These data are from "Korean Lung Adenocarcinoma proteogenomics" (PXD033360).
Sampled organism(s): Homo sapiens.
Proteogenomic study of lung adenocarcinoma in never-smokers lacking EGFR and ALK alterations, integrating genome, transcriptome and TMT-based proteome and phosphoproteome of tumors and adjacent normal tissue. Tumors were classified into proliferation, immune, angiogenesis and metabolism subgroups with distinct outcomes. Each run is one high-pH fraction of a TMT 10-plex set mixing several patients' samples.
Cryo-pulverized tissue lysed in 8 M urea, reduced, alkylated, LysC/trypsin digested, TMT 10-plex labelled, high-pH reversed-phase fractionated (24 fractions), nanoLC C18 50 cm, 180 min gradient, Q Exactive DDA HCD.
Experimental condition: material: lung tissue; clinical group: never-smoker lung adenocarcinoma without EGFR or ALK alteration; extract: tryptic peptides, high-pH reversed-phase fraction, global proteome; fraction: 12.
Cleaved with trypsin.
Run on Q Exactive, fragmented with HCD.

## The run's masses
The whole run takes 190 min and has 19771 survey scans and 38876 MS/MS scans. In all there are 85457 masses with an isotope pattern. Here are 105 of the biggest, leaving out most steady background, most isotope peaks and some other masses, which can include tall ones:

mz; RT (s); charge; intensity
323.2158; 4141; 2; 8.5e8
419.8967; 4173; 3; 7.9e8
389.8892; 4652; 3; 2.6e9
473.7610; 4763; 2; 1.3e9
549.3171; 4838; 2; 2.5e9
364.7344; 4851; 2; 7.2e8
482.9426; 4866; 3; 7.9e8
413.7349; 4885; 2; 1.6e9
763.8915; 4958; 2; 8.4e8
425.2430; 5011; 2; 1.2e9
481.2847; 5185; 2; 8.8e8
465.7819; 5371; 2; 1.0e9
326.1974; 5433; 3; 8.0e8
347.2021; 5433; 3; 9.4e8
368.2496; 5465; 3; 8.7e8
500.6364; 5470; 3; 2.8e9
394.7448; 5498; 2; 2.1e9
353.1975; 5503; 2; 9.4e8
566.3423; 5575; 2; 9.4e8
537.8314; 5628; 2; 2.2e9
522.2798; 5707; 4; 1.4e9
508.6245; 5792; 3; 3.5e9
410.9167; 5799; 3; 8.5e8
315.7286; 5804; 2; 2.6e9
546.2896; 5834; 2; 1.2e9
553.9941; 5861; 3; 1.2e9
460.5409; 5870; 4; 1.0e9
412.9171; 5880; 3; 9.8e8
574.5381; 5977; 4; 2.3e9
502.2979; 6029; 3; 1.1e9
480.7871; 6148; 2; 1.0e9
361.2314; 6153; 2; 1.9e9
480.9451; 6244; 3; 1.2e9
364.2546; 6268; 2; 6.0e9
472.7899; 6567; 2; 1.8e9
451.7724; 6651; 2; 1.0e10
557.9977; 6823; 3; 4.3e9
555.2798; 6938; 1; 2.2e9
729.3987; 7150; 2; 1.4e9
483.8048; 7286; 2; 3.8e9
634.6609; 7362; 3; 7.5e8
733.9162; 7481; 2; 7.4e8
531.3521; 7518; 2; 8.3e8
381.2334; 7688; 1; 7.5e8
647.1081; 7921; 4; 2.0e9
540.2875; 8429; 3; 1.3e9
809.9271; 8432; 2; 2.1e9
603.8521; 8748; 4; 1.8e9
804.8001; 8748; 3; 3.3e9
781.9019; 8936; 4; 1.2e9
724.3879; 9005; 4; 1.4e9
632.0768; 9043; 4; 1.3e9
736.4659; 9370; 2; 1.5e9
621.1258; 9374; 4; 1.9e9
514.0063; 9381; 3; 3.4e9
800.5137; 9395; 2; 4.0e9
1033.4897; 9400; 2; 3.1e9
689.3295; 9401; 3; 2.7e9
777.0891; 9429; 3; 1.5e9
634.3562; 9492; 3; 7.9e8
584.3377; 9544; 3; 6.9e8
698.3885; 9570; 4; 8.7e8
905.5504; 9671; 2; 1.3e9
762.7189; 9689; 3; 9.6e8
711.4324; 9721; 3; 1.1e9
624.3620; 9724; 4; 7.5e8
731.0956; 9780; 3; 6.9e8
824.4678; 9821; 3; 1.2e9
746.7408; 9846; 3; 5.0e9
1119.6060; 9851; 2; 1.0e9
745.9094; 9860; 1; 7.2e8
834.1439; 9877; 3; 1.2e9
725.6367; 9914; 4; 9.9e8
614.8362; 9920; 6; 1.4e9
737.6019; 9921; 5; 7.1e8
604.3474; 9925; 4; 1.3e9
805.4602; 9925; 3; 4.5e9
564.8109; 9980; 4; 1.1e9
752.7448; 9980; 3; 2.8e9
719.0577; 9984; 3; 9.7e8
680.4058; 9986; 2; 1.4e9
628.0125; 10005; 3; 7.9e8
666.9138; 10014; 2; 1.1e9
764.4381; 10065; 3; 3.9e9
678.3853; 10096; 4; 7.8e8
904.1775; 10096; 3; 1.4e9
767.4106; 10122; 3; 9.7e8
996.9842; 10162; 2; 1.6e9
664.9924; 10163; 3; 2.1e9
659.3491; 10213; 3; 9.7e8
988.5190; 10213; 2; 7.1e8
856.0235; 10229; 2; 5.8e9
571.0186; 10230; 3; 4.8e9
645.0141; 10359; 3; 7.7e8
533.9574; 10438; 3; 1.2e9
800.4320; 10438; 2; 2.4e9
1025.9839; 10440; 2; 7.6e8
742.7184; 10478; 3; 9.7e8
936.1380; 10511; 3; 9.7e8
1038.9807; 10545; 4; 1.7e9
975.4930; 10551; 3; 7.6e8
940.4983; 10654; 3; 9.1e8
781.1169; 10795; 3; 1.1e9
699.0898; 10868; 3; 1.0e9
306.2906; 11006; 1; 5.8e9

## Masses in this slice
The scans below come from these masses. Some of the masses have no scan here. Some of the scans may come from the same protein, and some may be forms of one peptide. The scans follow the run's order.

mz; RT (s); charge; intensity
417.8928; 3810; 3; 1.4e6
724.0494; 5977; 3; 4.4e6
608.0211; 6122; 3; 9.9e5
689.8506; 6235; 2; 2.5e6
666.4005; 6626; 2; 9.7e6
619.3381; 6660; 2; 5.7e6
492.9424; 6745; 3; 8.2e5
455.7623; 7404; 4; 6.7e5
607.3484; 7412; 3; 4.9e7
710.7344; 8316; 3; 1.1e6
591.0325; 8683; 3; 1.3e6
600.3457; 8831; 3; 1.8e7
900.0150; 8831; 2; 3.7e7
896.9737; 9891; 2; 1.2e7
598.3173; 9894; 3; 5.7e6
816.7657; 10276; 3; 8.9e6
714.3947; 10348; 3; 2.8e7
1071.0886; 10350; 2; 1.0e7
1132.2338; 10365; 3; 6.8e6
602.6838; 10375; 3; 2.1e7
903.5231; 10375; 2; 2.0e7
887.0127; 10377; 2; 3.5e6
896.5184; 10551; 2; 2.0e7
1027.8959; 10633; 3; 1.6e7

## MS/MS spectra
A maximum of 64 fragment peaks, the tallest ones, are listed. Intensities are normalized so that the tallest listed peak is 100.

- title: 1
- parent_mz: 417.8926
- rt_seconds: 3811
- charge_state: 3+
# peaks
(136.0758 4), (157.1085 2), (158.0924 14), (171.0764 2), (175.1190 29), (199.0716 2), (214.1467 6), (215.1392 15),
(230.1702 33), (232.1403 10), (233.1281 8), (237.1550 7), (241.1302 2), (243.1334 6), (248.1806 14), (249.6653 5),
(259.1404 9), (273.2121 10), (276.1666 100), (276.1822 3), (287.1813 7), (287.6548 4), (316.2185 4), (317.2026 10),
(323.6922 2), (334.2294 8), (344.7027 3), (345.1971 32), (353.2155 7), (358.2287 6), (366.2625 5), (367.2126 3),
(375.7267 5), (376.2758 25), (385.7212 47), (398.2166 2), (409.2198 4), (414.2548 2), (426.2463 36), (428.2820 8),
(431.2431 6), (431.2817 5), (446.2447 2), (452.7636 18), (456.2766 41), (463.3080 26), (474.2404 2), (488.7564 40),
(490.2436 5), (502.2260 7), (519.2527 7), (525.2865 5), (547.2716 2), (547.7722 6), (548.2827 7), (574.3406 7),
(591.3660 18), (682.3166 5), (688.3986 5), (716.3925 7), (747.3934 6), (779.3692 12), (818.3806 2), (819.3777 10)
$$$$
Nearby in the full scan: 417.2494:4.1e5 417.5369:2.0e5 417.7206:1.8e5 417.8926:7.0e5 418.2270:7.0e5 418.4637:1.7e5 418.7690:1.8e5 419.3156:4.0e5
Putative IDs: {"[TMT6plex]-SRPYQDTR": "99%"}
Fragment ions: imm. Y = 136.08 | y1-H2O = 157.11 | y1-NH3 = 158.09 | y1 = 175.12 | intact tag = 230.17 | b2++ = 237.16 | y2-NH3 = 259.14 | y2 = 276.17 | b1 = 317.20 | b4++ = 367.21 | b5++ = 431.24 | b2-NH3 = 456.28 | b6++ = 488.76 | y4-NH3 = 502.23 | y4 = 519.25 | y5 = 682.32 | b4-NH3 = 716.39 | y6 = 779.37

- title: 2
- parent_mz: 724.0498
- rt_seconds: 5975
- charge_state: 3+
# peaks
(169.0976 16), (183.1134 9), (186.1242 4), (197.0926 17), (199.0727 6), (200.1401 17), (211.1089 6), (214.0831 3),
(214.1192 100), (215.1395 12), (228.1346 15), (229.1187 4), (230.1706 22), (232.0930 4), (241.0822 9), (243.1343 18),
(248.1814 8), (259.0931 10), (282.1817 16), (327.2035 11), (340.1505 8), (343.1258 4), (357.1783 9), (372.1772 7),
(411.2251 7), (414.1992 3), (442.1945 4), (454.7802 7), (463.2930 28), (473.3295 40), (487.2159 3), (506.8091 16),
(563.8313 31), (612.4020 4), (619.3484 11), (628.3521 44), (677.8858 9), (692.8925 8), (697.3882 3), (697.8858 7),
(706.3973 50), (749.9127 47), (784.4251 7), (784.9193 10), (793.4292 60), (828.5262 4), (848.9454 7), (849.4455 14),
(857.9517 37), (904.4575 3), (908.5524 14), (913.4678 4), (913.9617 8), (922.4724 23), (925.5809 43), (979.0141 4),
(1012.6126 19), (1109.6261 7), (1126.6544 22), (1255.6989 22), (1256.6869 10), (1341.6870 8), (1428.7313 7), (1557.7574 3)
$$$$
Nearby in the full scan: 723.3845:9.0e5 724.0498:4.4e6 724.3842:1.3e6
Putative IDs: {"VNLEESSGVENSPAGARPK[TMT6plex]": "99%"}
Fragment ions: int PA = 169.10 | a2 = 186.12 | b2-NH3 = 197.09 | int NL-CO = 200.14 | int VE-H2O = 211.11 | int SSG-H2O = 214.08 | b2 = 214.12 | int LE-CO = 215.14 | int NL = 228.13 | int VE = 229.12 | intact tag = 230.17 | int SSG = 232.09 | int EE-H2O = 241.08 | int LE = 243.13 | int EE = 259.09 | b3 = 327.20 | int NLE = 357.18 | int LEE = 372.18 | y7-NH3++ = 454.78 | y7++ = 463.29 | y2 = 473.33 | y8++ = 506.81 | y9++ = 563.83 | y3-NH3 = 612.40 | y10-H2O++ = 619.35 | y10++ = 628.35 | y11++ = 677.89 | y12-H2O++ = 697.39 | y12-NH3++ = 697.89 | y12++ = 706.40 | y13++ = 749.91 | y14-H2O++ = 784.43 | y14-NH3++ = 784.92 | y14++ = 793.43 | y6 = 828.53 | y15-H2O++ = 848.95 | y15-NH3++ = 849.45 | y15++ = 857.95 | y7-NH3 = 908.55 | y16-H2O++ = 913.47 | y16-NH3++ = 913.96 | y16++ = 922.47 | y7 = 925.58 | y17++ = 979.01 | y8 = 1012.61 | y9-NH3 = 1109.63 | y9 = 1126.65 | y10 = 1255.70

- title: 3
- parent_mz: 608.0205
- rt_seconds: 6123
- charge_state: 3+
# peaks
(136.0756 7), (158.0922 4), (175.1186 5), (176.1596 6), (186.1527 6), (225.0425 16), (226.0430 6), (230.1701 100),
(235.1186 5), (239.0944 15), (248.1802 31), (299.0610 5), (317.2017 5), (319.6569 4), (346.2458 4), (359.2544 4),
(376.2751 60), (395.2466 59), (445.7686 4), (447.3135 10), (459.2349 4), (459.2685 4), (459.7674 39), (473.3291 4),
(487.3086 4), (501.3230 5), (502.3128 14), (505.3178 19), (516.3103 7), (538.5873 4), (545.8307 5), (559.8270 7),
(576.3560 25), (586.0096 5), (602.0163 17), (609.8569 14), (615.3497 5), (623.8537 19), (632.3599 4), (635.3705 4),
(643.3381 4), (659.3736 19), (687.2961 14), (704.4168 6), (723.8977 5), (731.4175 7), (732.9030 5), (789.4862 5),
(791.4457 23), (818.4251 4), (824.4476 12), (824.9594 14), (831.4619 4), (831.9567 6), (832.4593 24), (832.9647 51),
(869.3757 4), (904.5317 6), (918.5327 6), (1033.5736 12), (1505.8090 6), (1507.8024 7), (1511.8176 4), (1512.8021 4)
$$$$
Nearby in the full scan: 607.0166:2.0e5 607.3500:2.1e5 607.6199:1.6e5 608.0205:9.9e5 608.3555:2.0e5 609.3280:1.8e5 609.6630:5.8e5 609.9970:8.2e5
Putative IDs: {"[TMT6plex]-SK[TMT6plex]DELSQAEK[TMT6plex]": "99%"}
Fragment ions: intact tag = 230.17 | b1 = 317.20 | y1 = 376.28 | b3++ = 395.25 | b4++ = 459.77 | y2-H2O = 487.31 | y2 = 505.32 | b5++ = 516.31 | b6++ = 559.83 | y3 = 576.36 | precursor-H2O+++ = 602.02 | b7++ = 623.85 | b8++ = 659.37 | y4 = 704.42 | b9++ = 723.90 | b3 = 789.49 | y5 = 791.45 | y6 = 904.53 | b4 = 918.53 | y7 = 1033.57

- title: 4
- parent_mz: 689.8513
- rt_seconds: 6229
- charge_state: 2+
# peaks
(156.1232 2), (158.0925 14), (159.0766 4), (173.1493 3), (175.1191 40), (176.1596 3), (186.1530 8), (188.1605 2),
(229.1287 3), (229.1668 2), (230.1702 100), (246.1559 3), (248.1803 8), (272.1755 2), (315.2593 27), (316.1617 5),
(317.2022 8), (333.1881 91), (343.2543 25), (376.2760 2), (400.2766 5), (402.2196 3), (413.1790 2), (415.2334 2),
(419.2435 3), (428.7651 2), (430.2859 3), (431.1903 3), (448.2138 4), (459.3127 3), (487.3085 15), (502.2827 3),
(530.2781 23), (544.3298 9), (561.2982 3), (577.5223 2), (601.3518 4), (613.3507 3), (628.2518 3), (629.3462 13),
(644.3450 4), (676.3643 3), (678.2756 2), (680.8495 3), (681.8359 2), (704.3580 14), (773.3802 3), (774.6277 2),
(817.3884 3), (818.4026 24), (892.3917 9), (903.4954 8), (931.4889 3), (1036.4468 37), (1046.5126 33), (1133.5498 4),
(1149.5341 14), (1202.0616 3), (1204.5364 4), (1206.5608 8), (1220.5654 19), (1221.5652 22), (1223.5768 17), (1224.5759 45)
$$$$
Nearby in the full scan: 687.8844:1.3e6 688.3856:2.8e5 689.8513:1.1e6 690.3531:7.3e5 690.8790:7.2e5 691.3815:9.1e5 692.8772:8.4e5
Putative IDs: {"[TMT6plex]-IGSGC[Carbamidomethyl]NLDSAR": "99%"}
Fragment ions: y1-NH3 = 158.09 | int SA = 159.08 | y1 = 175.12 | y2-NH3 = 229.13 | intact tag = 230.17 | y2 = 246.16 | a1 = 315.26 | y3-NH3 = 316.16 | y3 = 333.19 | b1 = 343.25 | b2 = 400.28 | y4-NH3 = 431.19 | y4 = 448.21 | a3 = 459.31 | b3 = 487.31 | b4 = 544.33 | y5 = 561.30 | a5 = 676.36 | precursor-H2O++ = 680.85 | b5 = 704.36 | b6 = 818.40 | y8 = 892.39 | a7 = 903.50 | b7 = 931.49 | y10 = 1036.45 | b8 = 1046.51 | b9 = 1133.55

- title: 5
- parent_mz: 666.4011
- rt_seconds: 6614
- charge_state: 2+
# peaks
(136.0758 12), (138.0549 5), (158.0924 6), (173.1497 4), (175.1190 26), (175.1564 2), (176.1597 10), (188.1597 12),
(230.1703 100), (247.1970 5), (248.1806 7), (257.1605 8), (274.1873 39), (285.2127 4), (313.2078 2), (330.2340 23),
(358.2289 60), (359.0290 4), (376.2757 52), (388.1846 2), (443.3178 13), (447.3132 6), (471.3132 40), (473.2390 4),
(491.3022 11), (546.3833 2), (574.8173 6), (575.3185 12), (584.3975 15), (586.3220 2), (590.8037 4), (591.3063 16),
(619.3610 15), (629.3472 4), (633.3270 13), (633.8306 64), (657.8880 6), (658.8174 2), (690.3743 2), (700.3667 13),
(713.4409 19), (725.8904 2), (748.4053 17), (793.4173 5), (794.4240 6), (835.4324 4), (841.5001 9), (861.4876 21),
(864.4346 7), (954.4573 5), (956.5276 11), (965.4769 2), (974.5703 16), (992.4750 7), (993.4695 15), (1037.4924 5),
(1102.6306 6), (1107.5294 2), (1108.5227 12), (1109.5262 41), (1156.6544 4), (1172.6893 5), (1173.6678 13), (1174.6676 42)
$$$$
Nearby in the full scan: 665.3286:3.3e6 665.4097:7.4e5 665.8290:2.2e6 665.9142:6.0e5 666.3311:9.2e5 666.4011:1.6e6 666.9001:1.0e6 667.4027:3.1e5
Putative IDs: {"[TMT6plex]-QIIEQDK[TMT6plex]": "99%"}
Fragment ions: intact tag = 230.17 | a1 = 330.23 | b1 = 358.23 | y1 = 376.28 | a2 = 443.32 | b2 = 471.31 | y2 = 491.30 | b3 = 584.40 | y3 = 619.36 | precursor-NH3++ = 657.89 | b4 = 713.44 | y4 = 748.41 | b5 = 841.50 | y5 = 861.49 | b6 = 956.53 | y6 = 974.57

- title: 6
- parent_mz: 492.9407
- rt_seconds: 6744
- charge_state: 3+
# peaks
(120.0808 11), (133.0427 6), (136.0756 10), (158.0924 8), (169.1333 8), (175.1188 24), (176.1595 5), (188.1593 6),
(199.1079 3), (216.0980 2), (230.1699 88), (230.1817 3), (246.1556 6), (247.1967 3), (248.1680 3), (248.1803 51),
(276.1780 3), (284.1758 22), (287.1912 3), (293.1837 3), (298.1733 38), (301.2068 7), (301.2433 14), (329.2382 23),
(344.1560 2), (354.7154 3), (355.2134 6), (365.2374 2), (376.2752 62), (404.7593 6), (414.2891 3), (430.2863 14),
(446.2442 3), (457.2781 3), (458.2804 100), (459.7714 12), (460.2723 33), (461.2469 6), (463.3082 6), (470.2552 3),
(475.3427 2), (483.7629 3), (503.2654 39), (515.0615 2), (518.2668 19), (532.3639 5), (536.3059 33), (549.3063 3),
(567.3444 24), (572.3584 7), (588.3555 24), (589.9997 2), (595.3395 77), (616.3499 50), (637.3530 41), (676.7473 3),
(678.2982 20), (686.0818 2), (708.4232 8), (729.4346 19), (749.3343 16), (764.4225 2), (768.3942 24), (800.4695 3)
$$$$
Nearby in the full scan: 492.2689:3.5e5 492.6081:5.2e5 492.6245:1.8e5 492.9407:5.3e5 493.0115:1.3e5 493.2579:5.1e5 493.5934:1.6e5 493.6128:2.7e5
Putative IDs: {"[TMT6plex]-VEHLMTC[Carbamidomethyl]K[TMT6plex] via the M+1 peak": "99%"}
Fragment ions: imm. C(cam) = 133.04 | intact tag = 230.17 | b3++ = 298.17 | a1 = 301.24 | b1 = 329.24 | b4++ = 354.72 | b4++ M+1 = 355.21 | y1 = 376.28 | a2 = 430.29 | b2 = 458.28 | y2 = 536.31 | a3 = 567.34 | b3 = 595.34 | y3 = 637.35 | b4 = 708.42 | y4 = 768.39

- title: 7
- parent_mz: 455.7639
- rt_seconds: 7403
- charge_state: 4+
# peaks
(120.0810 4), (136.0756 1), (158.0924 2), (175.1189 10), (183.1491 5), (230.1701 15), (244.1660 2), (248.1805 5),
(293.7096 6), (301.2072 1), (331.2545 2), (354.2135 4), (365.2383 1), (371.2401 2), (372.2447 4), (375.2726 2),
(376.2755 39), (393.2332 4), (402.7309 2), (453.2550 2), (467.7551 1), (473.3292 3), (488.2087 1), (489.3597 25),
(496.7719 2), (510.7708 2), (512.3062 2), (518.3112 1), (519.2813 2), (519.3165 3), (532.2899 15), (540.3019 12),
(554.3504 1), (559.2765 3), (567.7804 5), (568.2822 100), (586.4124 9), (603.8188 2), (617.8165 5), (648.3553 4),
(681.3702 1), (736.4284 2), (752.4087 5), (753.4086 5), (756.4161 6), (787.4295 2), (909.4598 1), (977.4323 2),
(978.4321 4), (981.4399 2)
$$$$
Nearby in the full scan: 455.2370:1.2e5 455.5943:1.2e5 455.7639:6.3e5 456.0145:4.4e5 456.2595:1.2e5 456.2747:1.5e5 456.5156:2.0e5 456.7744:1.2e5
Putative IDs: {"[TMT6plex]-AAFERESDVPLK[TMT6plex]": "99%"}
Fragment ions: imm. F = 120.08 | intact tag = 230.17 | y3++ = 293.71 | b1 = 301.21 | b2 = 372.24 | y1 = 376.28 | b5++ = 402.73 | int RESD = 488.21 | y2 = 489.36 | b7++ = 510.77 | b3 = 519.32 | b8-H2O++ = 559.28 | b8++ = 568.28 | y3 = 586.41 | b9++ = 617.82 | b4 = 648.36 | b5-NH3 = 787.43

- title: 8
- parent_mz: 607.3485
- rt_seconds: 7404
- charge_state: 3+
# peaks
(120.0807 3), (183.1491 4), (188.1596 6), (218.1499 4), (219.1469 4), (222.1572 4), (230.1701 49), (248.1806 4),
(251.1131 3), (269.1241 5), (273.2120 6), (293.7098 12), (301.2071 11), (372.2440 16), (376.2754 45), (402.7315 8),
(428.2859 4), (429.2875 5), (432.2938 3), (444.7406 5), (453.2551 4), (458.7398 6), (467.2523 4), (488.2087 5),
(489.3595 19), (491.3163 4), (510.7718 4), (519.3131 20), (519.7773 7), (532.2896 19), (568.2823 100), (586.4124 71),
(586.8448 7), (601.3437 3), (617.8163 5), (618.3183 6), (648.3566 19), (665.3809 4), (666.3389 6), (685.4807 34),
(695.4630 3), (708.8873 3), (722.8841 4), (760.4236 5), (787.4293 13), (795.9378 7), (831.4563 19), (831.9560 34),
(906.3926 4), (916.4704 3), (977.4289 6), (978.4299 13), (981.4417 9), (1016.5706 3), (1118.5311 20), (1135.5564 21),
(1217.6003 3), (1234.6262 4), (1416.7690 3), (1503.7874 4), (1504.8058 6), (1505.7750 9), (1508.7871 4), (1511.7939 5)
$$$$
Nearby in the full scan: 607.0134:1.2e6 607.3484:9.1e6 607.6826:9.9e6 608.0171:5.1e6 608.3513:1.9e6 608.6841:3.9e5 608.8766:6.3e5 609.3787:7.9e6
The same neutral mass as scan 7, in a different charge state and at about the same time. Recurring here: scan 7's b5++, b7++, b8++, b9++, y1, y2, y3 and y3++.
Putative IDs: {"[TMT6plex]-AAFERESDVPLK[TMT6plex]": "99%"}
Fragment ions: imm. F = 120.08 | intact tag = 230.17 | a1 = 273.21 | y3++ = 293.71 | b1 = 301.21 | b2 = 372.24 | y1 = 376.28 | b5++ = 402.73 | b6-NH3++ = 458.74 | b6++ = 467.25 | int RESD = 488.21 | y2 = 489.36 | a3 = 491.32 | b7++ = 510.77 | b3 = 519.31 | b8++ = 568.28 | y3 = 586.41 | y8++ = 586.84 | precursor-H2O+++ = 601.34 | b9++ = 617.82 | b9++ M+1 = 618.32 | b4 = 648.36 | b10++ = 666.34 | y4 = 685.48 | b11++ = 722.88 | y11++ = 760.42 | b5-NH3 = 787.43 | b6-NH3 = 916.47 | b8-NH3 = 1118.53 | b8 = 1135.56 | b9-NH3 = 1217.60 | b9 = 1234.63

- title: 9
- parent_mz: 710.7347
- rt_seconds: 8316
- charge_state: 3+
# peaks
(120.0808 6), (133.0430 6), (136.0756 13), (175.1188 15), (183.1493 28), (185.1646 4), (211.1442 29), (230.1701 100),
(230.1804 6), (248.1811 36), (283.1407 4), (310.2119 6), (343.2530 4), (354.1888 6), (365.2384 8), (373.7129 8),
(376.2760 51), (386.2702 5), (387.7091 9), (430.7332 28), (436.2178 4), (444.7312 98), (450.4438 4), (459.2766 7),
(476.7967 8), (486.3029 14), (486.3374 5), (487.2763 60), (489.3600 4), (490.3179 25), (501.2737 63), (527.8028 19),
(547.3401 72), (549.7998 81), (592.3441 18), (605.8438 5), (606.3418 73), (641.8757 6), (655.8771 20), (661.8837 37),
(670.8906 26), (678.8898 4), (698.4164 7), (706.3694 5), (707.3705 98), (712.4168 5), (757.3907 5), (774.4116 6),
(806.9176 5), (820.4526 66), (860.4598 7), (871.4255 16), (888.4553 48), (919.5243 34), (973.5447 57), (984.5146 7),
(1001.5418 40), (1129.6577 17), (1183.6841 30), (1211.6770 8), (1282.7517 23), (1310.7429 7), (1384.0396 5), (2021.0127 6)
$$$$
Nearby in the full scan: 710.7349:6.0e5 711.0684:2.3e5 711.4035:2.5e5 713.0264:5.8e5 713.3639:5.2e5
Putative IDs: {"[TMT6plex]-RVC[Carbamidomethyl]ENIPIVLC[Carbamidomethyl]GNK[TMT6plex]": "99%"}
Fragment ions: imm. C(cam) = 133.04 | int IP-CO = 183.15 | int IP = 211.14 | intact tag = 230.17 | int PIV = 310.21 | y4++ = 354.19 | y1 = 376.28 | b1 = 386.27 | b4++ = 387.71 | b5-NH3++ = 436.22 | b5++ = 444.73 | y2 = 490.32 | b6++ = 501.27 | y3 = 547.34 | b7++ = 549.80 | b8++ = 606.34 | b9++ = 655.88 | y4 = 707.37 | b10++ = 712.42 | b4-NH3 = 757.39 | b4 = 774.41 | y5 = 820.45 | a5 = 860.46 | b5-NH3 = 871.43 | b5 = 888.46 | y6 = 919.52 | a6 = 973.54 | b6-NH3 = 984.51 | b6 = 1001.54 | y8 = 1129.66 | a8 = 1183.68 | b8 = 1211.68 | a9 = 1282.75 | b9 = 1310.74

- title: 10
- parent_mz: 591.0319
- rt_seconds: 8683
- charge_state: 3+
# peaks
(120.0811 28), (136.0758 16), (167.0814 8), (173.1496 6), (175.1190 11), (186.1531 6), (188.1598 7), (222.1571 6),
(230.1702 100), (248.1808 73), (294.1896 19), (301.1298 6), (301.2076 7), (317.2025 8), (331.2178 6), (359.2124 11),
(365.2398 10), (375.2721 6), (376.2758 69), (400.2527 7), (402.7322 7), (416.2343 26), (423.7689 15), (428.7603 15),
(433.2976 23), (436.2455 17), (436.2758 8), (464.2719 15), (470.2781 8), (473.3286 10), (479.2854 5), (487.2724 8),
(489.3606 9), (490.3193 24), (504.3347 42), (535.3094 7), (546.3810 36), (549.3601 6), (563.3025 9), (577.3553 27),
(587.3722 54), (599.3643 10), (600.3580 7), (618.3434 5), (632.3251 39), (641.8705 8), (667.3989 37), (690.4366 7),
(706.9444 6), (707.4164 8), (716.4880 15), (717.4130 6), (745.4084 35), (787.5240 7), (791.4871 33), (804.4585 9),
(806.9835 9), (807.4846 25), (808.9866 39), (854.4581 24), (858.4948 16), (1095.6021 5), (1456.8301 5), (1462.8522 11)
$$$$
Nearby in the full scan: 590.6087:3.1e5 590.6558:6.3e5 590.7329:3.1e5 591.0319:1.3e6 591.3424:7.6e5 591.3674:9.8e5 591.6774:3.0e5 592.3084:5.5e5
Putative IDs: {"[TMT6plex]-EQLRDIAGIGLK[TMT6plex]": "99%"}
Fragment ions: intact tag = 230.17 | a1 = 331.22 | b1 = 359.21 | y1 = 376.28 | b5++ = 436.25 | b2 = 487.27 | y2 = 489.36 | y3 = 546.38 | b3 = 600.36 | b10++ = 641.87 | y11++ = 706.94 | y5 = 716.49 | y6 = 787.52 | b5-NH3 = 854.46 | b8-NH3 = 1095.60

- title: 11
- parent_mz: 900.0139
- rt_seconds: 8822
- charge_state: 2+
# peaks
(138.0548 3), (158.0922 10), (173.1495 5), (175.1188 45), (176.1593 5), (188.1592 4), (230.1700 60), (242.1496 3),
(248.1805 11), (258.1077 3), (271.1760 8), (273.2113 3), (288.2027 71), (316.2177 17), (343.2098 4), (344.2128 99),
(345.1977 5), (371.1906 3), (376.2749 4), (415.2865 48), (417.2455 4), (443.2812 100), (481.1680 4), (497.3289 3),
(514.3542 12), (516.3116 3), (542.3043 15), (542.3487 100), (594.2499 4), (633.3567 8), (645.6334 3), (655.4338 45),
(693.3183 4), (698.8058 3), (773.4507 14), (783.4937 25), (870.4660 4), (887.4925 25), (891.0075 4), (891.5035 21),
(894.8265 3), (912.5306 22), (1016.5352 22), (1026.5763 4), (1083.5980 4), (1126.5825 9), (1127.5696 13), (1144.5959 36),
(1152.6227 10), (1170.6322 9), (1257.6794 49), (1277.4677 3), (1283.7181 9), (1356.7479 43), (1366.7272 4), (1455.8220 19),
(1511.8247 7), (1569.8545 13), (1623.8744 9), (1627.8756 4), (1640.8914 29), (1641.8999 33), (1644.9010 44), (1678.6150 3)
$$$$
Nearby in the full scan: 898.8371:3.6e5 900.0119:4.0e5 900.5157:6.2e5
Putative IDs: {"[TMT6plex]-NVVIQENGSLVEIR": "99%"}
Fragment ions: y1-NH3 = 158.09 | y1 = 175.12 | intact tag = 230.17 | int IQ = 242.15 | int QE = 258.11 | y2-NH3 = 271.18 | y2 = 288.20 | a1 = 316.22 | b1 = 344.21 | int IQE = 371.19 | a2 = 415.29 | y3 = 417.25 | b2 = 443.28 | a3 = 514.35 | y4 = 516.31 | b3 = 542.35 | b4 = 655.43 | y7 = 773.45 | b5 = 783.49 | y8-NH3 = 870.47 | y8 = 887.49 | precursor-H2O++ = 891.01 | precursor-NH3++ = 891.50 | b6 = 912.53 | y9 = 1016.54 | b7 = 1026.58 | b8 = 1083.60 | y10-H2O = 1126.58 | y10-NH3 = 1127.57 | y10 = 1144.60 | b9-H2O = 1152.62 | b9 = 1170.63 | y11 = 1257.68 | b10 = 1283.72 | y12 = 1356.75 | y13 = 1455.82 | b12 = 1511.82

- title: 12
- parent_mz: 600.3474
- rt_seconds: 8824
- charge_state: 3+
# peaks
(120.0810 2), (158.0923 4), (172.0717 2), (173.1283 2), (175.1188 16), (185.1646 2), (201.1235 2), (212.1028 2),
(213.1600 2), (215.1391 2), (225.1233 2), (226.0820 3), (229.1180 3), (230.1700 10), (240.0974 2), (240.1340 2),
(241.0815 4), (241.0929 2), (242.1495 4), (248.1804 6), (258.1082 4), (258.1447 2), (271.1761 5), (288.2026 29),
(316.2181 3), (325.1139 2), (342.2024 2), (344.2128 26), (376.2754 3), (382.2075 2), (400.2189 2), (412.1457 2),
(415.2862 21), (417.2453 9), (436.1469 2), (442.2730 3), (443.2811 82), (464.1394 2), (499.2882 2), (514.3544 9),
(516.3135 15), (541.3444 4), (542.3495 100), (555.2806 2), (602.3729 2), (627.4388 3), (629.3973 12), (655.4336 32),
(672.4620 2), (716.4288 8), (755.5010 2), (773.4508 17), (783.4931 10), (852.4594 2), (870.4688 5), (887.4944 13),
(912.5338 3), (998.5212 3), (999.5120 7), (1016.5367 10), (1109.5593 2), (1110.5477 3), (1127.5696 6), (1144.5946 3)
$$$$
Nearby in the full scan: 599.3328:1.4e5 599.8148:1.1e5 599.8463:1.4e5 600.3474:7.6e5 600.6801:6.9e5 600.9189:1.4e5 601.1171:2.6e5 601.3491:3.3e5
The same neutral mass as scan 11, in a different charge state and at about the same time. Recurring here: scan 11's y1, y2, y3, y4, y7, y8, y9 and y10.
Putative IDs: {"[TMT6plex]-NVVIQENGSLVEIR": "99%"}
Fragment ions: y1-NH3 = 158.09 | int NG = 172.07 | int SL-CO = 173.13 | y1 = 175.12 | int VI-CO = 185.16 | int SL = 201.12 | int VI = 213.16 | int VE = 229.12 | intact tag = 230.17 | int QE-H2O = 240.10 | int GSL-H2O = 240.13 | int IQ = 242.15 | int QE = 258.11 | int GSL = 258.14 | y2-NH3 = 271.18 | y2 = 288.20 | a1 = 316.22 | int LVE = 342.20 | b1 = 344.21 | y3-NH3 = 400.22 | a2 = 415.29 | y3 = 417.25 | b2 = 443.28 | y4-NH3 = 499.29 | a3 = 514.35 | y4 = 516.31 | b3 = 542.35 | a4 = 627.44 | y5 = 629.40 | b4 = 655.43 | y6 = 716.43 | a5 = 755.50 | y7 = 773.45 | b5 = 783.49 | y8-NH3 = 870.47 | y8 = 887.49 | b6 = 912.53 | y9-H2O = 998.52 | y9-NH3 = 999.51 | y9 = 1016.54 | y10-NH3 = 1127.57 | y10 = 1144.59

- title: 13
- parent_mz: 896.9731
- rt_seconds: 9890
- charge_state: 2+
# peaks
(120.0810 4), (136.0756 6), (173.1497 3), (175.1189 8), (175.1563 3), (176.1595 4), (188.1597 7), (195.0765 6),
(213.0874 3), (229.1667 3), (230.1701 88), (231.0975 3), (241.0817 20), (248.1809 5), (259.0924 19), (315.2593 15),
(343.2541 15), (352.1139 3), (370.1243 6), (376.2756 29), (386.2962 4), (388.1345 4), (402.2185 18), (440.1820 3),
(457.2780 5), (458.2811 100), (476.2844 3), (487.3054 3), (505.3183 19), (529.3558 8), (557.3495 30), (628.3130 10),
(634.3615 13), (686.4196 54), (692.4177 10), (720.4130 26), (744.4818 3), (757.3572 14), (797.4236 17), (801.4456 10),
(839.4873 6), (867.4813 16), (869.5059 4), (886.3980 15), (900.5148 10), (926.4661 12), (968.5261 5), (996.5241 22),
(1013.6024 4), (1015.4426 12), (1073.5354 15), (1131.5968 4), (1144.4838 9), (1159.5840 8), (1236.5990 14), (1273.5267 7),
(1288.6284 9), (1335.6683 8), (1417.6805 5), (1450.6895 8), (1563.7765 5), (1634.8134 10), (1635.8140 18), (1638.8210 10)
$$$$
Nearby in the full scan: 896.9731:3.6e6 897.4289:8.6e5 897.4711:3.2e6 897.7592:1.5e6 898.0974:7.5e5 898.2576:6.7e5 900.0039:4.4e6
Putative IDs: {"[TMT6plex]-LDVYFEYEEK[TMT6plex]": "99%"}
Fragment ions: imm. F = 120.08 | imm. Y = 136.08 | intact tag = 230.17 | int EE-CO = 231.10 | int EE-H2O = 241.08 | int EE = 259.09 | a1 = 315.26 | b1 = 343.25 | y1 = 376.28 | int YFE = 440.18 | b2 = 458.28 | y2-H2O = 487.31 | y2 = 505.32 | a3 = 529.36 | b3 = 557.35 | y3 = 634.36 | a4 = 692.42 | b4 = 720.41 | y4 = 797.42 | a5 = 839.49 | b5 = 867.48 | y5 = 926.47 | a6 = 968.53 | b6 = 996.52 | y6 = 1073.54 | a7 = 1131.60 | b7 = 1159.58 | y7 = 1236.60 | b8 = 1288.63 | y8 = 1335.67 | b9 = 1417.68 | y9 = 1450.69

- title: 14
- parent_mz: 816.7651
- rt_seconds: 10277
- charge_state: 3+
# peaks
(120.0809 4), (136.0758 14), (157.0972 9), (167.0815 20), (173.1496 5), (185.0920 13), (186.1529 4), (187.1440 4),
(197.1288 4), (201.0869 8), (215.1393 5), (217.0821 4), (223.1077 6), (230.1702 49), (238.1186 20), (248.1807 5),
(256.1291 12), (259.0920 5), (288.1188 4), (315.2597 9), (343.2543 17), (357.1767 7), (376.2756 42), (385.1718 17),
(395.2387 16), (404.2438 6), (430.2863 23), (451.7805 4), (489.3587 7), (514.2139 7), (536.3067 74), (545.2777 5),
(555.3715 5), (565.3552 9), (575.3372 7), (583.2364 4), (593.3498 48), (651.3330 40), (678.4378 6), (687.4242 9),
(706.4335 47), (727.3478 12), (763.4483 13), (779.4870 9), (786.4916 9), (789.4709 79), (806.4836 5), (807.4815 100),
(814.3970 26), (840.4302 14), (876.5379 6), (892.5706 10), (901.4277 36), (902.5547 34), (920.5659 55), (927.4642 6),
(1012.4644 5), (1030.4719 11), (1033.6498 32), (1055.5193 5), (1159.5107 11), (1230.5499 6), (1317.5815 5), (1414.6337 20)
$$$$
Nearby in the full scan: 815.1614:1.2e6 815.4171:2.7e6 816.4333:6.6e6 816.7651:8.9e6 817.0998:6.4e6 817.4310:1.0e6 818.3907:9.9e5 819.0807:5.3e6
Putative IDs: {"[TMT6plex]-ISYLTLLPSAEESYDC[Carbamidomethyl]K[TMT6plex] via the M+1 peak": "99%"}
Fragment ions: imm. Y = 136.08 | int PS-CO = 157.10 | int PS-H2O = 167.08 | int PS = 185.09 | int LT-CO = 187.14 | int LT-H2O = 197.13 | int AE = 201.09 | int LT = 215.14 | int ES = 217.08 | intact tag = 230.17 | int PSA-H2O = 238.12 | int PSA = 256.13 | int EE = 259.09 | int SAE = 288.12 | a1 = 315.26 | b1 = 343.25 | y1 = 376.28 | int PSAE = 385.17 | b2 = 430.29 | int PSAEE = 514.21 | y2 = 536.31 | a3 = 565.36 | b3-H2O = 575.34 | b3 = 593.35 | y3 = 651.33 | a4 = 678.44 | b4 = 706.43 | a5 = 779.49 | b5-H2O = 789.47 | b5 = 807.48 | y4 = 814.40 | a6 = 892.57 | y5 = 901.43 | b6-H2O = 902.55 | b6 = 920.57 | y6-H2O = 1012.46 | y6 = 1030.47 | b7 = 1033.65 | y7 = 1159.51 | y8 = 1230.55 | y9 = 1317.58 | y10 = 1414.63

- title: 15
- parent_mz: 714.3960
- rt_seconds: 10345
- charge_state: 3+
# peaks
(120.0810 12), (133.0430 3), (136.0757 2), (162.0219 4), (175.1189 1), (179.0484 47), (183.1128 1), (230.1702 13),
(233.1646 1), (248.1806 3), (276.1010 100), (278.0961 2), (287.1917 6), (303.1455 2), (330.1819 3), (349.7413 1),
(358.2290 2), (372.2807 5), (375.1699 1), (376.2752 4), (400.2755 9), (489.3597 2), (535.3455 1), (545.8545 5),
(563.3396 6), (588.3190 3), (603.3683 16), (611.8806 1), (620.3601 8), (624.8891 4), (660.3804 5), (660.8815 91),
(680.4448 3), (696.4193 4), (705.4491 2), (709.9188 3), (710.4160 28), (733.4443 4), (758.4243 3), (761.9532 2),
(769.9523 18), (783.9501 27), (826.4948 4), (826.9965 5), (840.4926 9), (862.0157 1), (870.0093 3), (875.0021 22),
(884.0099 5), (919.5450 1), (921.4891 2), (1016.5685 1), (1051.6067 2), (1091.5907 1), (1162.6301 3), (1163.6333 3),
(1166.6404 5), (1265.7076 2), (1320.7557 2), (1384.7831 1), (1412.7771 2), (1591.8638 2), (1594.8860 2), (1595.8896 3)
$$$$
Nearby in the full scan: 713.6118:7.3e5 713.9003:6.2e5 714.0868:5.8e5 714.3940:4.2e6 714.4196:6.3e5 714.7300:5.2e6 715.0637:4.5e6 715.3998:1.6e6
Putative IDs: {"[TMT6plex]-GLYGIK[TMT6plex]DDVFLSVPC[Carbamidomethyl]": "99%"}
Fragment ions: imm. F = 120.08 | imm. C(cam) = 133.04 | imm. Y = 136.08 | y1 = 179.05 | intact tag = 230.17 | y2 = 276.10 | b1 = 287.19 | a2 = 372.28 | y3 = 375.17 | b2 = 400.28 | a3 = 535.35 | b6++ = 545.85 | b3 = 563.34 | int K[TMT6plex]DD = 588.32 | b7++ = 603.37 | b4 = 620.36 | b8++ = 660.88 | a5 = 705.45 | b9++ = 710.42 | b5 = 733.44 | b10++ = 783.95 | b11++ = 840.49 | b12-H2O++ = 875.00 | b12++ = 884.01 | b8 = 1320.76

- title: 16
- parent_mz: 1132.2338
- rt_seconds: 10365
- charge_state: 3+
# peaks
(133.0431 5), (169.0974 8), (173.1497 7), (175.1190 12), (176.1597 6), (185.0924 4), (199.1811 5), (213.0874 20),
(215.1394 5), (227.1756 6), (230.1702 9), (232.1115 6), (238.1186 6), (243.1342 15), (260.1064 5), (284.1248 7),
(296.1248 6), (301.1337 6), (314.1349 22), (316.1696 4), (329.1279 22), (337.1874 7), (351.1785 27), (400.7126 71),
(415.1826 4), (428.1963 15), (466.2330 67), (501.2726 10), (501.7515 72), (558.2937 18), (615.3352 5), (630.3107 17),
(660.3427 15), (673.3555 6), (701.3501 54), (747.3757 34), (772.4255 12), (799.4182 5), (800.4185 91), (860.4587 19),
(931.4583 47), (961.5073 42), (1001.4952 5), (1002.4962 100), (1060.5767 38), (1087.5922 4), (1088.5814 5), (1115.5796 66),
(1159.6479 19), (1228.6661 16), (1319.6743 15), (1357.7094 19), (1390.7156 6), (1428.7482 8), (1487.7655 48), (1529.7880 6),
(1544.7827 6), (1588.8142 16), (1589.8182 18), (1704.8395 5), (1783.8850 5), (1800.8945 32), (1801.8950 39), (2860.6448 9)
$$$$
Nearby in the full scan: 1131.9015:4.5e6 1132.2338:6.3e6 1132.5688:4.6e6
Putative IDs: {"[TMT6plex]-MGMEAVM[Oxidation]ALLEATPDTPAC[Carbamidomethyl]VVTLSGNQSVR via the M+1 peak": "45%", "[TMT6plex]-MGM[Oxidation]EAVMALLEATPDTPAC[Carbamidomethyl]VVTLSGNQSVR via the M+1 peak": "25%", "[TMT6plex]-M[Oxidation]GMEAVMALLEATPDTPAC[Carbamidomethyl]VVTLSGNQSVR via the M+1 peak": "20%"}
The peaks do not settle the modification site.
Fragment ions (best match): imm. C(cam) = 133.04 | y1 = 175.12 | intact tag = 230.17 | int TPD-H2O = 296.12 | int TPD = 314.13 | int PAC[Carbamidomethyl] = 329.13 | int TPDT = 415.18 | int PAC[Carbamidomethyl]V = 428.20 | y6 = 660.34 | y7 = 747.38 | y8 = 860.46 | b7-CH4SO = 931.46 | y9 = 961.51 | b8-CH4SO = 1002.50 | y10 = 1060.58 | b9-CH4SO = 1115.58 | y11 = 1159.65 | b10-CH4SO = 1228.67 | y12 = 1319.67 | b11-CH4SO = 1357.71 | y13 = 1390.72 | b12-CH4SO = 1428.75 | y14 = 1487.77 | b13-CH4SO = 1529.79 | y15 = 1588.81 | y15 M+1 = 1589.82 | y17 = 1800.89 | y17 M+1 = 1801.90

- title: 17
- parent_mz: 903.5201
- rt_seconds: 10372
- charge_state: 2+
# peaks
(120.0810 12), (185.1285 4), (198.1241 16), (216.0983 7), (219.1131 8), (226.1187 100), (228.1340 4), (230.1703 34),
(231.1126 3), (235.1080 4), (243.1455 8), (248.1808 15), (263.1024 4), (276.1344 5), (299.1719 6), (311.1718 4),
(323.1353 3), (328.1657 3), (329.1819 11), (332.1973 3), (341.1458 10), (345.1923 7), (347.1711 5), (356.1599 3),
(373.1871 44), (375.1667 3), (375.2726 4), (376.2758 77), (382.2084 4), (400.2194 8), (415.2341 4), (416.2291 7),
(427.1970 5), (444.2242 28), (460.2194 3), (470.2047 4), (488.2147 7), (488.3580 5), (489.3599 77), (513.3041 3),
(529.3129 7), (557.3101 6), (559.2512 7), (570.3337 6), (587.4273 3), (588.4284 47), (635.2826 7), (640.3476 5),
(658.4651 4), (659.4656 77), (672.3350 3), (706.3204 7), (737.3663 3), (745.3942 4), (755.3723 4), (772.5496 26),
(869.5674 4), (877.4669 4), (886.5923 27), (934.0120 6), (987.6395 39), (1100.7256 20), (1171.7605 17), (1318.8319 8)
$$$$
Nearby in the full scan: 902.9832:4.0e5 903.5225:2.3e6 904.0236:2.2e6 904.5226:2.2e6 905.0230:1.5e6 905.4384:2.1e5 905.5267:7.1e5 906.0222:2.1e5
Putative IDs: {"FDPQFALTNIAVLK[TMT6plex]": "99%"}
Fragment ions: imm. F = 120.08 | int AL = 185.13 | int PQ-CO = 198.12 | int TN = 216.10 | int FA = 219.11 | int PQ = 226.12 | int NI = 228.13 | intact tag = 230.17 | a2 = 235.11 | b2 = 263.10 | int QF = 276.13 | int NIA = 299.17 | int LTN-H2O = 311.17 | int LTN = 329.18 | int FAL = 332.20 | int DPQ = 341.15 | int QFA = 347.17 | int PQF = 373.19 | y1 = 376.28 | int ALTN = 400.22 | int PQFA = 444.22 | a4 = 460.22 | b4-H2O = 470.20 | b4 = 488.21 | y2 = 489.36 | int PQFAL = 557.31 | y3 = 588.43 | b5 = 635.28 | y4 = 659.47 | b6 = 706.32 | y5 = 772.55 | y6-NH3 = 869.57 | y6 = 886.59 | y7 = 987.64 | y8 = 1100.73 | y9 = 1171.76 | y10 = 1318.83

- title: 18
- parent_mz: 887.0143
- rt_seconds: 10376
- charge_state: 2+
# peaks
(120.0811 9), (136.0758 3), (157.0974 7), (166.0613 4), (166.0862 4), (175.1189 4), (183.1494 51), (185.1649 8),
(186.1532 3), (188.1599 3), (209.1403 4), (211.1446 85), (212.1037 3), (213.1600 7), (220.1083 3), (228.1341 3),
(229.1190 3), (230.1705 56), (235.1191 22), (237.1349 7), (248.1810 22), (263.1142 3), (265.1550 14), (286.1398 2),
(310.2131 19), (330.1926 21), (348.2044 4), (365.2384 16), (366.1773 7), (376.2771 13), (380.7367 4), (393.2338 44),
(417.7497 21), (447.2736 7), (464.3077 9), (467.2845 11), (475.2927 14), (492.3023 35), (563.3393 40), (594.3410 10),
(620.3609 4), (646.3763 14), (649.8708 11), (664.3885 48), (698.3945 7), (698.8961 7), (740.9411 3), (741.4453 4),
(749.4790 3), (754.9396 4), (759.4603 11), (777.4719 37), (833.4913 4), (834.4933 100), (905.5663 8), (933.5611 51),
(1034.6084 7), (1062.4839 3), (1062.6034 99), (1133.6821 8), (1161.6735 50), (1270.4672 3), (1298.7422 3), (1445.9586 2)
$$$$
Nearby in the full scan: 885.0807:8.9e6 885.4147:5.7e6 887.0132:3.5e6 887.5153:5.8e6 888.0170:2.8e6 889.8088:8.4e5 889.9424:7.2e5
Putative IDs: {"[TMT6plex]-YVATLGVEVHPLVF": "99%"}
Fragment ions: imm. F = 120.08 | imm. Y = 136.08 | int GV = 157.10 | y1 = 166.09 | int PL-CO = 183.15 | int LV-CO = 185.16 | int VH-CO = 209.14 | int PL = 211.14 | int LV = 213.16 | int VE = 229.12 | intact tag = 230.17 | int HP = 235.12 | int VH = 237.13 | y2 = 265.16 | int GVE = 286.14 | int PLV = 310.21 | int HPL = 348.20 | a1 = 365.24 | int EVH = 366.18 | b1 = 393.23 | int VHPL = 447.27 | a2 = 464.31 | y4 = 475.29 | b2 = 492.30 | b3 = 563.34 | b4-H2O = 646.38 | b10++ = 649.87 | b4 = 664.39 | b11++ = 698.39 | b11++ M+1 = 698.90 | a5 = 749.48 | b12++ = 754.94 | b5-H2O = 759.46 | b5 = 777.47 | b6 = 834.49 | a7 = 905.57 | b7 = 933.56 | a8 = 1034.61 | b8 = 1062.60 | a9 = 1133.68 | b9 = 1161.67 | b10 = 1298.74

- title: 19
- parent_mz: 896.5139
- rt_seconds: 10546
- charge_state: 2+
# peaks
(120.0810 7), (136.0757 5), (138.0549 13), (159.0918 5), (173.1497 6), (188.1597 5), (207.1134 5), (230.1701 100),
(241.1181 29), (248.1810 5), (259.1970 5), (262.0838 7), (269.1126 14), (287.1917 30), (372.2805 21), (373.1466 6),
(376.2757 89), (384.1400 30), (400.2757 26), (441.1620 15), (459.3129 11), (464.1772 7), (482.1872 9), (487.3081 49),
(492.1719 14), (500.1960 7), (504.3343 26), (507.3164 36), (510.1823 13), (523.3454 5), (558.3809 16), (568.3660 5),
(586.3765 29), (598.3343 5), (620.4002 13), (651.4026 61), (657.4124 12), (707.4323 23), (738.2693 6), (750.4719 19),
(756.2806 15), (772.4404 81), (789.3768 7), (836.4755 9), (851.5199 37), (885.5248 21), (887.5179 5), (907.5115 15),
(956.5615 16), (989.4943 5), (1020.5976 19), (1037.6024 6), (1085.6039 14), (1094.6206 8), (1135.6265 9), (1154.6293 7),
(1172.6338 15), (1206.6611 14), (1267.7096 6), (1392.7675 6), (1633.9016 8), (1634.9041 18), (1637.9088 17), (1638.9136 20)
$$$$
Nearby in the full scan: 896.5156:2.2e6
Putative IDs: {"[TMT6plex]-GLSVADLAESIMK[TMT6plex]": "99%"}
Fragment ions: intact tag = 230.17 | a1 = 259.20 | b1 = 287.19 | a2 = 372.28 | y1 = 376.28 | b2 = 400.28 | a3 = 459.31 | b3 = 487.31 | y2 = 507.32 | a4 = 558.38 | b4-H2O = 568.37 | b4 = 586.38 | y3 = 620.40 | b5 = 657.41 | y4 = 707.43 | b6 = 772.44 | y5 = 836.48 | b7 = 885.52 | precursor-H2O++ = 887.52 | y6 = 907.51 | b8 = 956.56 | y7 = 1020.60 | b9 = 1085.60 | y8 = 1135.63 | b10-H2O = 1154.63 | b10 = 1172.63 | y9 = 1206.66 | b11-H2O = 1267.71 | y11 = 1392.77

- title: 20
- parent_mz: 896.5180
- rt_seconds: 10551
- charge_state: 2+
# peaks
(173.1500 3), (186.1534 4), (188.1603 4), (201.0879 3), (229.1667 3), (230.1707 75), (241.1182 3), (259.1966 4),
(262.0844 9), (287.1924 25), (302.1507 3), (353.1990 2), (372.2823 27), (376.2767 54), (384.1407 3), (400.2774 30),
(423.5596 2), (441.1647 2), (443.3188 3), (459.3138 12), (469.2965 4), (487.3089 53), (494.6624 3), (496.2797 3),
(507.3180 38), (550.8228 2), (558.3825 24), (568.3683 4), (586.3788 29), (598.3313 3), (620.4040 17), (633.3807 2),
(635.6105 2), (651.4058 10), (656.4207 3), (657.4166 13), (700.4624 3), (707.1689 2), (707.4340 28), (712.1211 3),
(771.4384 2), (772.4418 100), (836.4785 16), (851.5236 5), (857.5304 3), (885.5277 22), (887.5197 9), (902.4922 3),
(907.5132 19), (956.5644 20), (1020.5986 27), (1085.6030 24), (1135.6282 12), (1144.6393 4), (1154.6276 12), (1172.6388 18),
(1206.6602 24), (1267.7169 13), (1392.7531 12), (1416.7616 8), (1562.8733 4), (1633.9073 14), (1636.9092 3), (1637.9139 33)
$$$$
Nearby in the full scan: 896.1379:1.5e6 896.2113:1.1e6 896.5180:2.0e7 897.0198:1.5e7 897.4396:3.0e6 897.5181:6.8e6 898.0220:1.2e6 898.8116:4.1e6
The same precursor as scan 19 and at about the same time. Recurring here: scan 19's y3, y4, y5, y6, y7, y8, y9 and y11.
Putative IDs: {"[TMT6plex]-GLSVADLAESIMK[TMT6plex]": "99%"}
Fragment ions: int AE = 201.09 | intact tag = 230.17 | a1 = 259.20 | b1 = 287.19 | a2 = 372.28 | y1 = 376.28 | b2 = 400.28 | a3 = 459.31 | b3-H2O = 469.30 | b3 = 487.31 | y2 = 507.32 | a4 = 558.38 | b4-H2O = 568.37 | b4 = 586.38 | y3 = 620.40 | b5 = 657.42 | y4 = 707.43 | b6 = 772.44 | y5 = 836.48 | a7 = 857.53 | b7 = 885.53 | precursor-H2O++ = 887.52 | y6 = 907.51 | b8 = 956.56 | y7 = 1020.60 | b9 = 1085.60 | y8 = 1135.63 | a10 = 1144.64 | b10-H2O = 1154.63 | b10 = 1172.64 | y9 = 1206.66 | b11-H2O = 1267.72 | y11 = 1392.75 | b12 = 1416.76

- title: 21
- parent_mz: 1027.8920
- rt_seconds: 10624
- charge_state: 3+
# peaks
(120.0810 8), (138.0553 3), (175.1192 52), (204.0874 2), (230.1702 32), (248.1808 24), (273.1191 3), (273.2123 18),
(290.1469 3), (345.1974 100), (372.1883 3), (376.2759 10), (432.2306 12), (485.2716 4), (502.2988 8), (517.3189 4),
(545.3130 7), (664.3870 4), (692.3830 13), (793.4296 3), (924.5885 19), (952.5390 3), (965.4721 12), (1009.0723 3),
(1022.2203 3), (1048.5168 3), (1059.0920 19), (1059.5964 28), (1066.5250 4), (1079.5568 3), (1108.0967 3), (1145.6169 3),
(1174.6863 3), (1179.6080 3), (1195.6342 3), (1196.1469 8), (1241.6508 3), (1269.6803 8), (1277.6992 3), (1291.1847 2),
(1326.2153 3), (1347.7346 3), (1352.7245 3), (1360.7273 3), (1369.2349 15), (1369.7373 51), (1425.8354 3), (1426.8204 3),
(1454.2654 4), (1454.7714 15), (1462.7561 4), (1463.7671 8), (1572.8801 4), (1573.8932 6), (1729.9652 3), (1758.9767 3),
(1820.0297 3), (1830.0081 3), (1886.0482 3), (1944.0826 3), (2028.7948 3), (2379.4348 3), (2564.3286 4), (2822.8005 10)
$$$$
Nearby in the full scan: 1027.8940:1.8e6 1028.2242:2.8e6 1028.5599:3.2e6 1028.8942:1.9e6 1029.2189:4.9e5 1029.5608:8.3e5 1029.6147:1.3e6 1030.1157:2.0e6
Putative IDs: {"[TMT6plex]-N[Deamidated]SLFTGDTLGAGQFSFQRPLLVLVDR": "90%"}
Fragment ions: imm. F = 120.08 | y1 = 175.12 | intact tag = 230.17 | y2-NH3 = 273.12 | y2 = 290.15 | b1 = 345.20 | y3-NH3 = 372.19 | b2 = 432.23 | y4-NH3 = 485.27 | y4 = 502.30 | a3 = 517.32 | b3 = 545.31 | a4 = 664.39 | b4 = 692.38 | b5 = 793.43 | y8 = 924.59 | b7 = 965.47 | precursor-NH3+++ = 1022.22 | b8-H2O = 1048.52 | y19++ = 1059.09 | y19++ M+1 = 1059.60 | b8 = 1066.53 | y20-NH3++ = 1108.10 | b9 = 1179.61 | y22++ = 1195.63 | y25-NH3++ = 1360.73 | y25++ = 1369.23 | y12-NH3 = 1425.84 | b25++ = 1454.27 | y13-NH3 = 1572.88 | y13-NH3 M+1 = 1573.89 | y17-NH3 = 1886.05

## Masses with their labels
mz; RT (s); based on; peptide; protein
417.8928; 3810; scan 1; [TMT6plex]-SRPYQDTR; TJP2
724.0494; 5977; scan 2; VNLEESSGVENSPAGARPK[TMT6plex]; SCFD1
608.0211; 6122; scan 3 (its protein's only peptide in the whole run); [TMT6plex]-SK[TMT6plex]DELSQAEK[TMT6plex]; DAB2IP (rests on one peptide)
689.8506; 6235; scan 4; [TMT6plex]-IGSGC[Carbamidomethyl]NLDSAR; LDHA (or a close relative)
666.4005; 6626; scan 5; [TMT6plex]-QIIEQDK[TMT6plex]; TJP2
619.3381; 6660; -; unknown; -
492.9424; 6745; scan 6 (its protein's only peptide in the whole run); [TMT6plex]-VEHLMTC[Carbamidomethyl]K[TMT6plex] via the M+1 peak; EPS8L3 (rests on one peptide)
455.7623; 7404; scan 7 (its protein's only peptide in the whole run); [TMT6plex]-AAFERESDVPLK[TMT6plex]; MYDGF (rests on one peptide)
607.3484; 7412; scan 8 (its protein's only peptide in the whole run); [TMT6plex]-AAFERESDVPLK[TMT6plex]; MYDGF (rests on one peptide)
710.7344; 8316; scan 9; [TMT6plex]-RVC[Carbamidomethyl]ENIPIVLC[Carbamidomethyl]GNK[TMT6plex]; RAN
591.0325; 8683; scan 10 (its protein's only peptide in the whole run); [TMT6plex]-EQLRDIAGIGLK[TMT6plex]; CAND2 (rests on one peptide)
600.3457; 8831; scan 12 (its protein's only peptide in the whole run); [TMT6plex]-NVVIQENGSLVEIR; RPL9 (rests on one peptide)
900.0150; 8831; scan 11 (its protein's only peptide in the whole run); [TMT6plex]-NVVIQENGSLVEIR; RPL9 (rests on one peptide)
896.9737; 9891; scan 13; [TMT6plex]-LDVYFEYEEK[TMT6plex]; SCFD1
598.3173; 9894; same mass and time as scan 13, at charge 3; [TMT6plex]-LDVYFEYEEK[TMT6plex]; SCFD1
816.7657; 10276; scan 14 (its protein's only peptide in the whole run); [TMT6plex]-ISYLTLLPSAEESYDC[Carbamidomethyl]K[TMT6plex] via the M+1 peak; HLA-DQA1 (rests on one peptide)
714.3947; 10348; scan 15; [TMT6plex]-GLYGIK[TMT6plex]DDVFLSVPC[Carbamidomethyl]; LDHA
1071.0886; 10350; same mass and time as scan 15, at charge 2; [TMT6plex]-GLYGIK[TMT6plex]DDVFLSVPC[Carbamidomethyl]; LDHA
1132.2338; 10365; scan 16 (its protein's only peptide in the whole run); [TMT6plex]-MGMEAVM[Oxidation]ALLEATPDTPAC[Carbamidomethyl]VVTLSGNQSVR via the M+1 peak (site uncertain); PFKL (rests on one peptide)
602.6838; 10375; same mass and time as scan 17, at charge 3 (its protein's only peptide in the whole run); FDPQFALTNIAVLK[TMT6plex]; HLA-DQA1 (rests on one peptide)
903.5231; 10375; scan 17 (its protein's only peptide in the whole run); FDPQFALTNIAVLK[TMT6plex]; HLA-DQA1 (rests on one peptide)
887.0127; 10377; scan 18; [TMT6plex]-YVATLGVEVHPLVF; RAN
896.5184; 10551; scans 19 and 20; [TMT6plex]-GLSVADLAESIMK[TMT6plex]; LDHA
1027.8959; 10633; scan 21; [TMT6plex]-N[Deamidated]SLFTGDTLGAGQFSFQRPLLVLVDR; SCFD1

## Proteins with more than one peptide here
- Scans 1 and 5: 2 peptides of Tight junction protein 2 (TJP2, Q9UDY2). These scans cover residues 781-787 and 1147-1154 of its 1190 residues.
- Scans 2, 13 and 21: 3 peptides of Sec1 family domain-containing protein 1 (SCFD1, Q8WVM8). These scans cover residues 238-263, 292-310 and 418-427 of its 642 residues.
- Scans 4, 15, 19 and 20: 3 peptides of L-lactate dehydrogenase A chain (LDHA, P00338). These scans cover residues 159-169, 253-265 and 279-293 of its 332 residues. 1 of the peptides could also come from a close relative.
- Scans 9 and 18: 2 peptides of GTP-binding nuclear protein Ran (RAN, P62826). These scans cover residues 39-52 and 110-123 of its 216 residues.
- Scans 14 and 17: 2 peptides of HLA class II histocompatibility antigen, DQ alpha 1 chain (HLA-DQA1, P01909). These scans cover residues 79-92 and 173-189 of its 254 residues.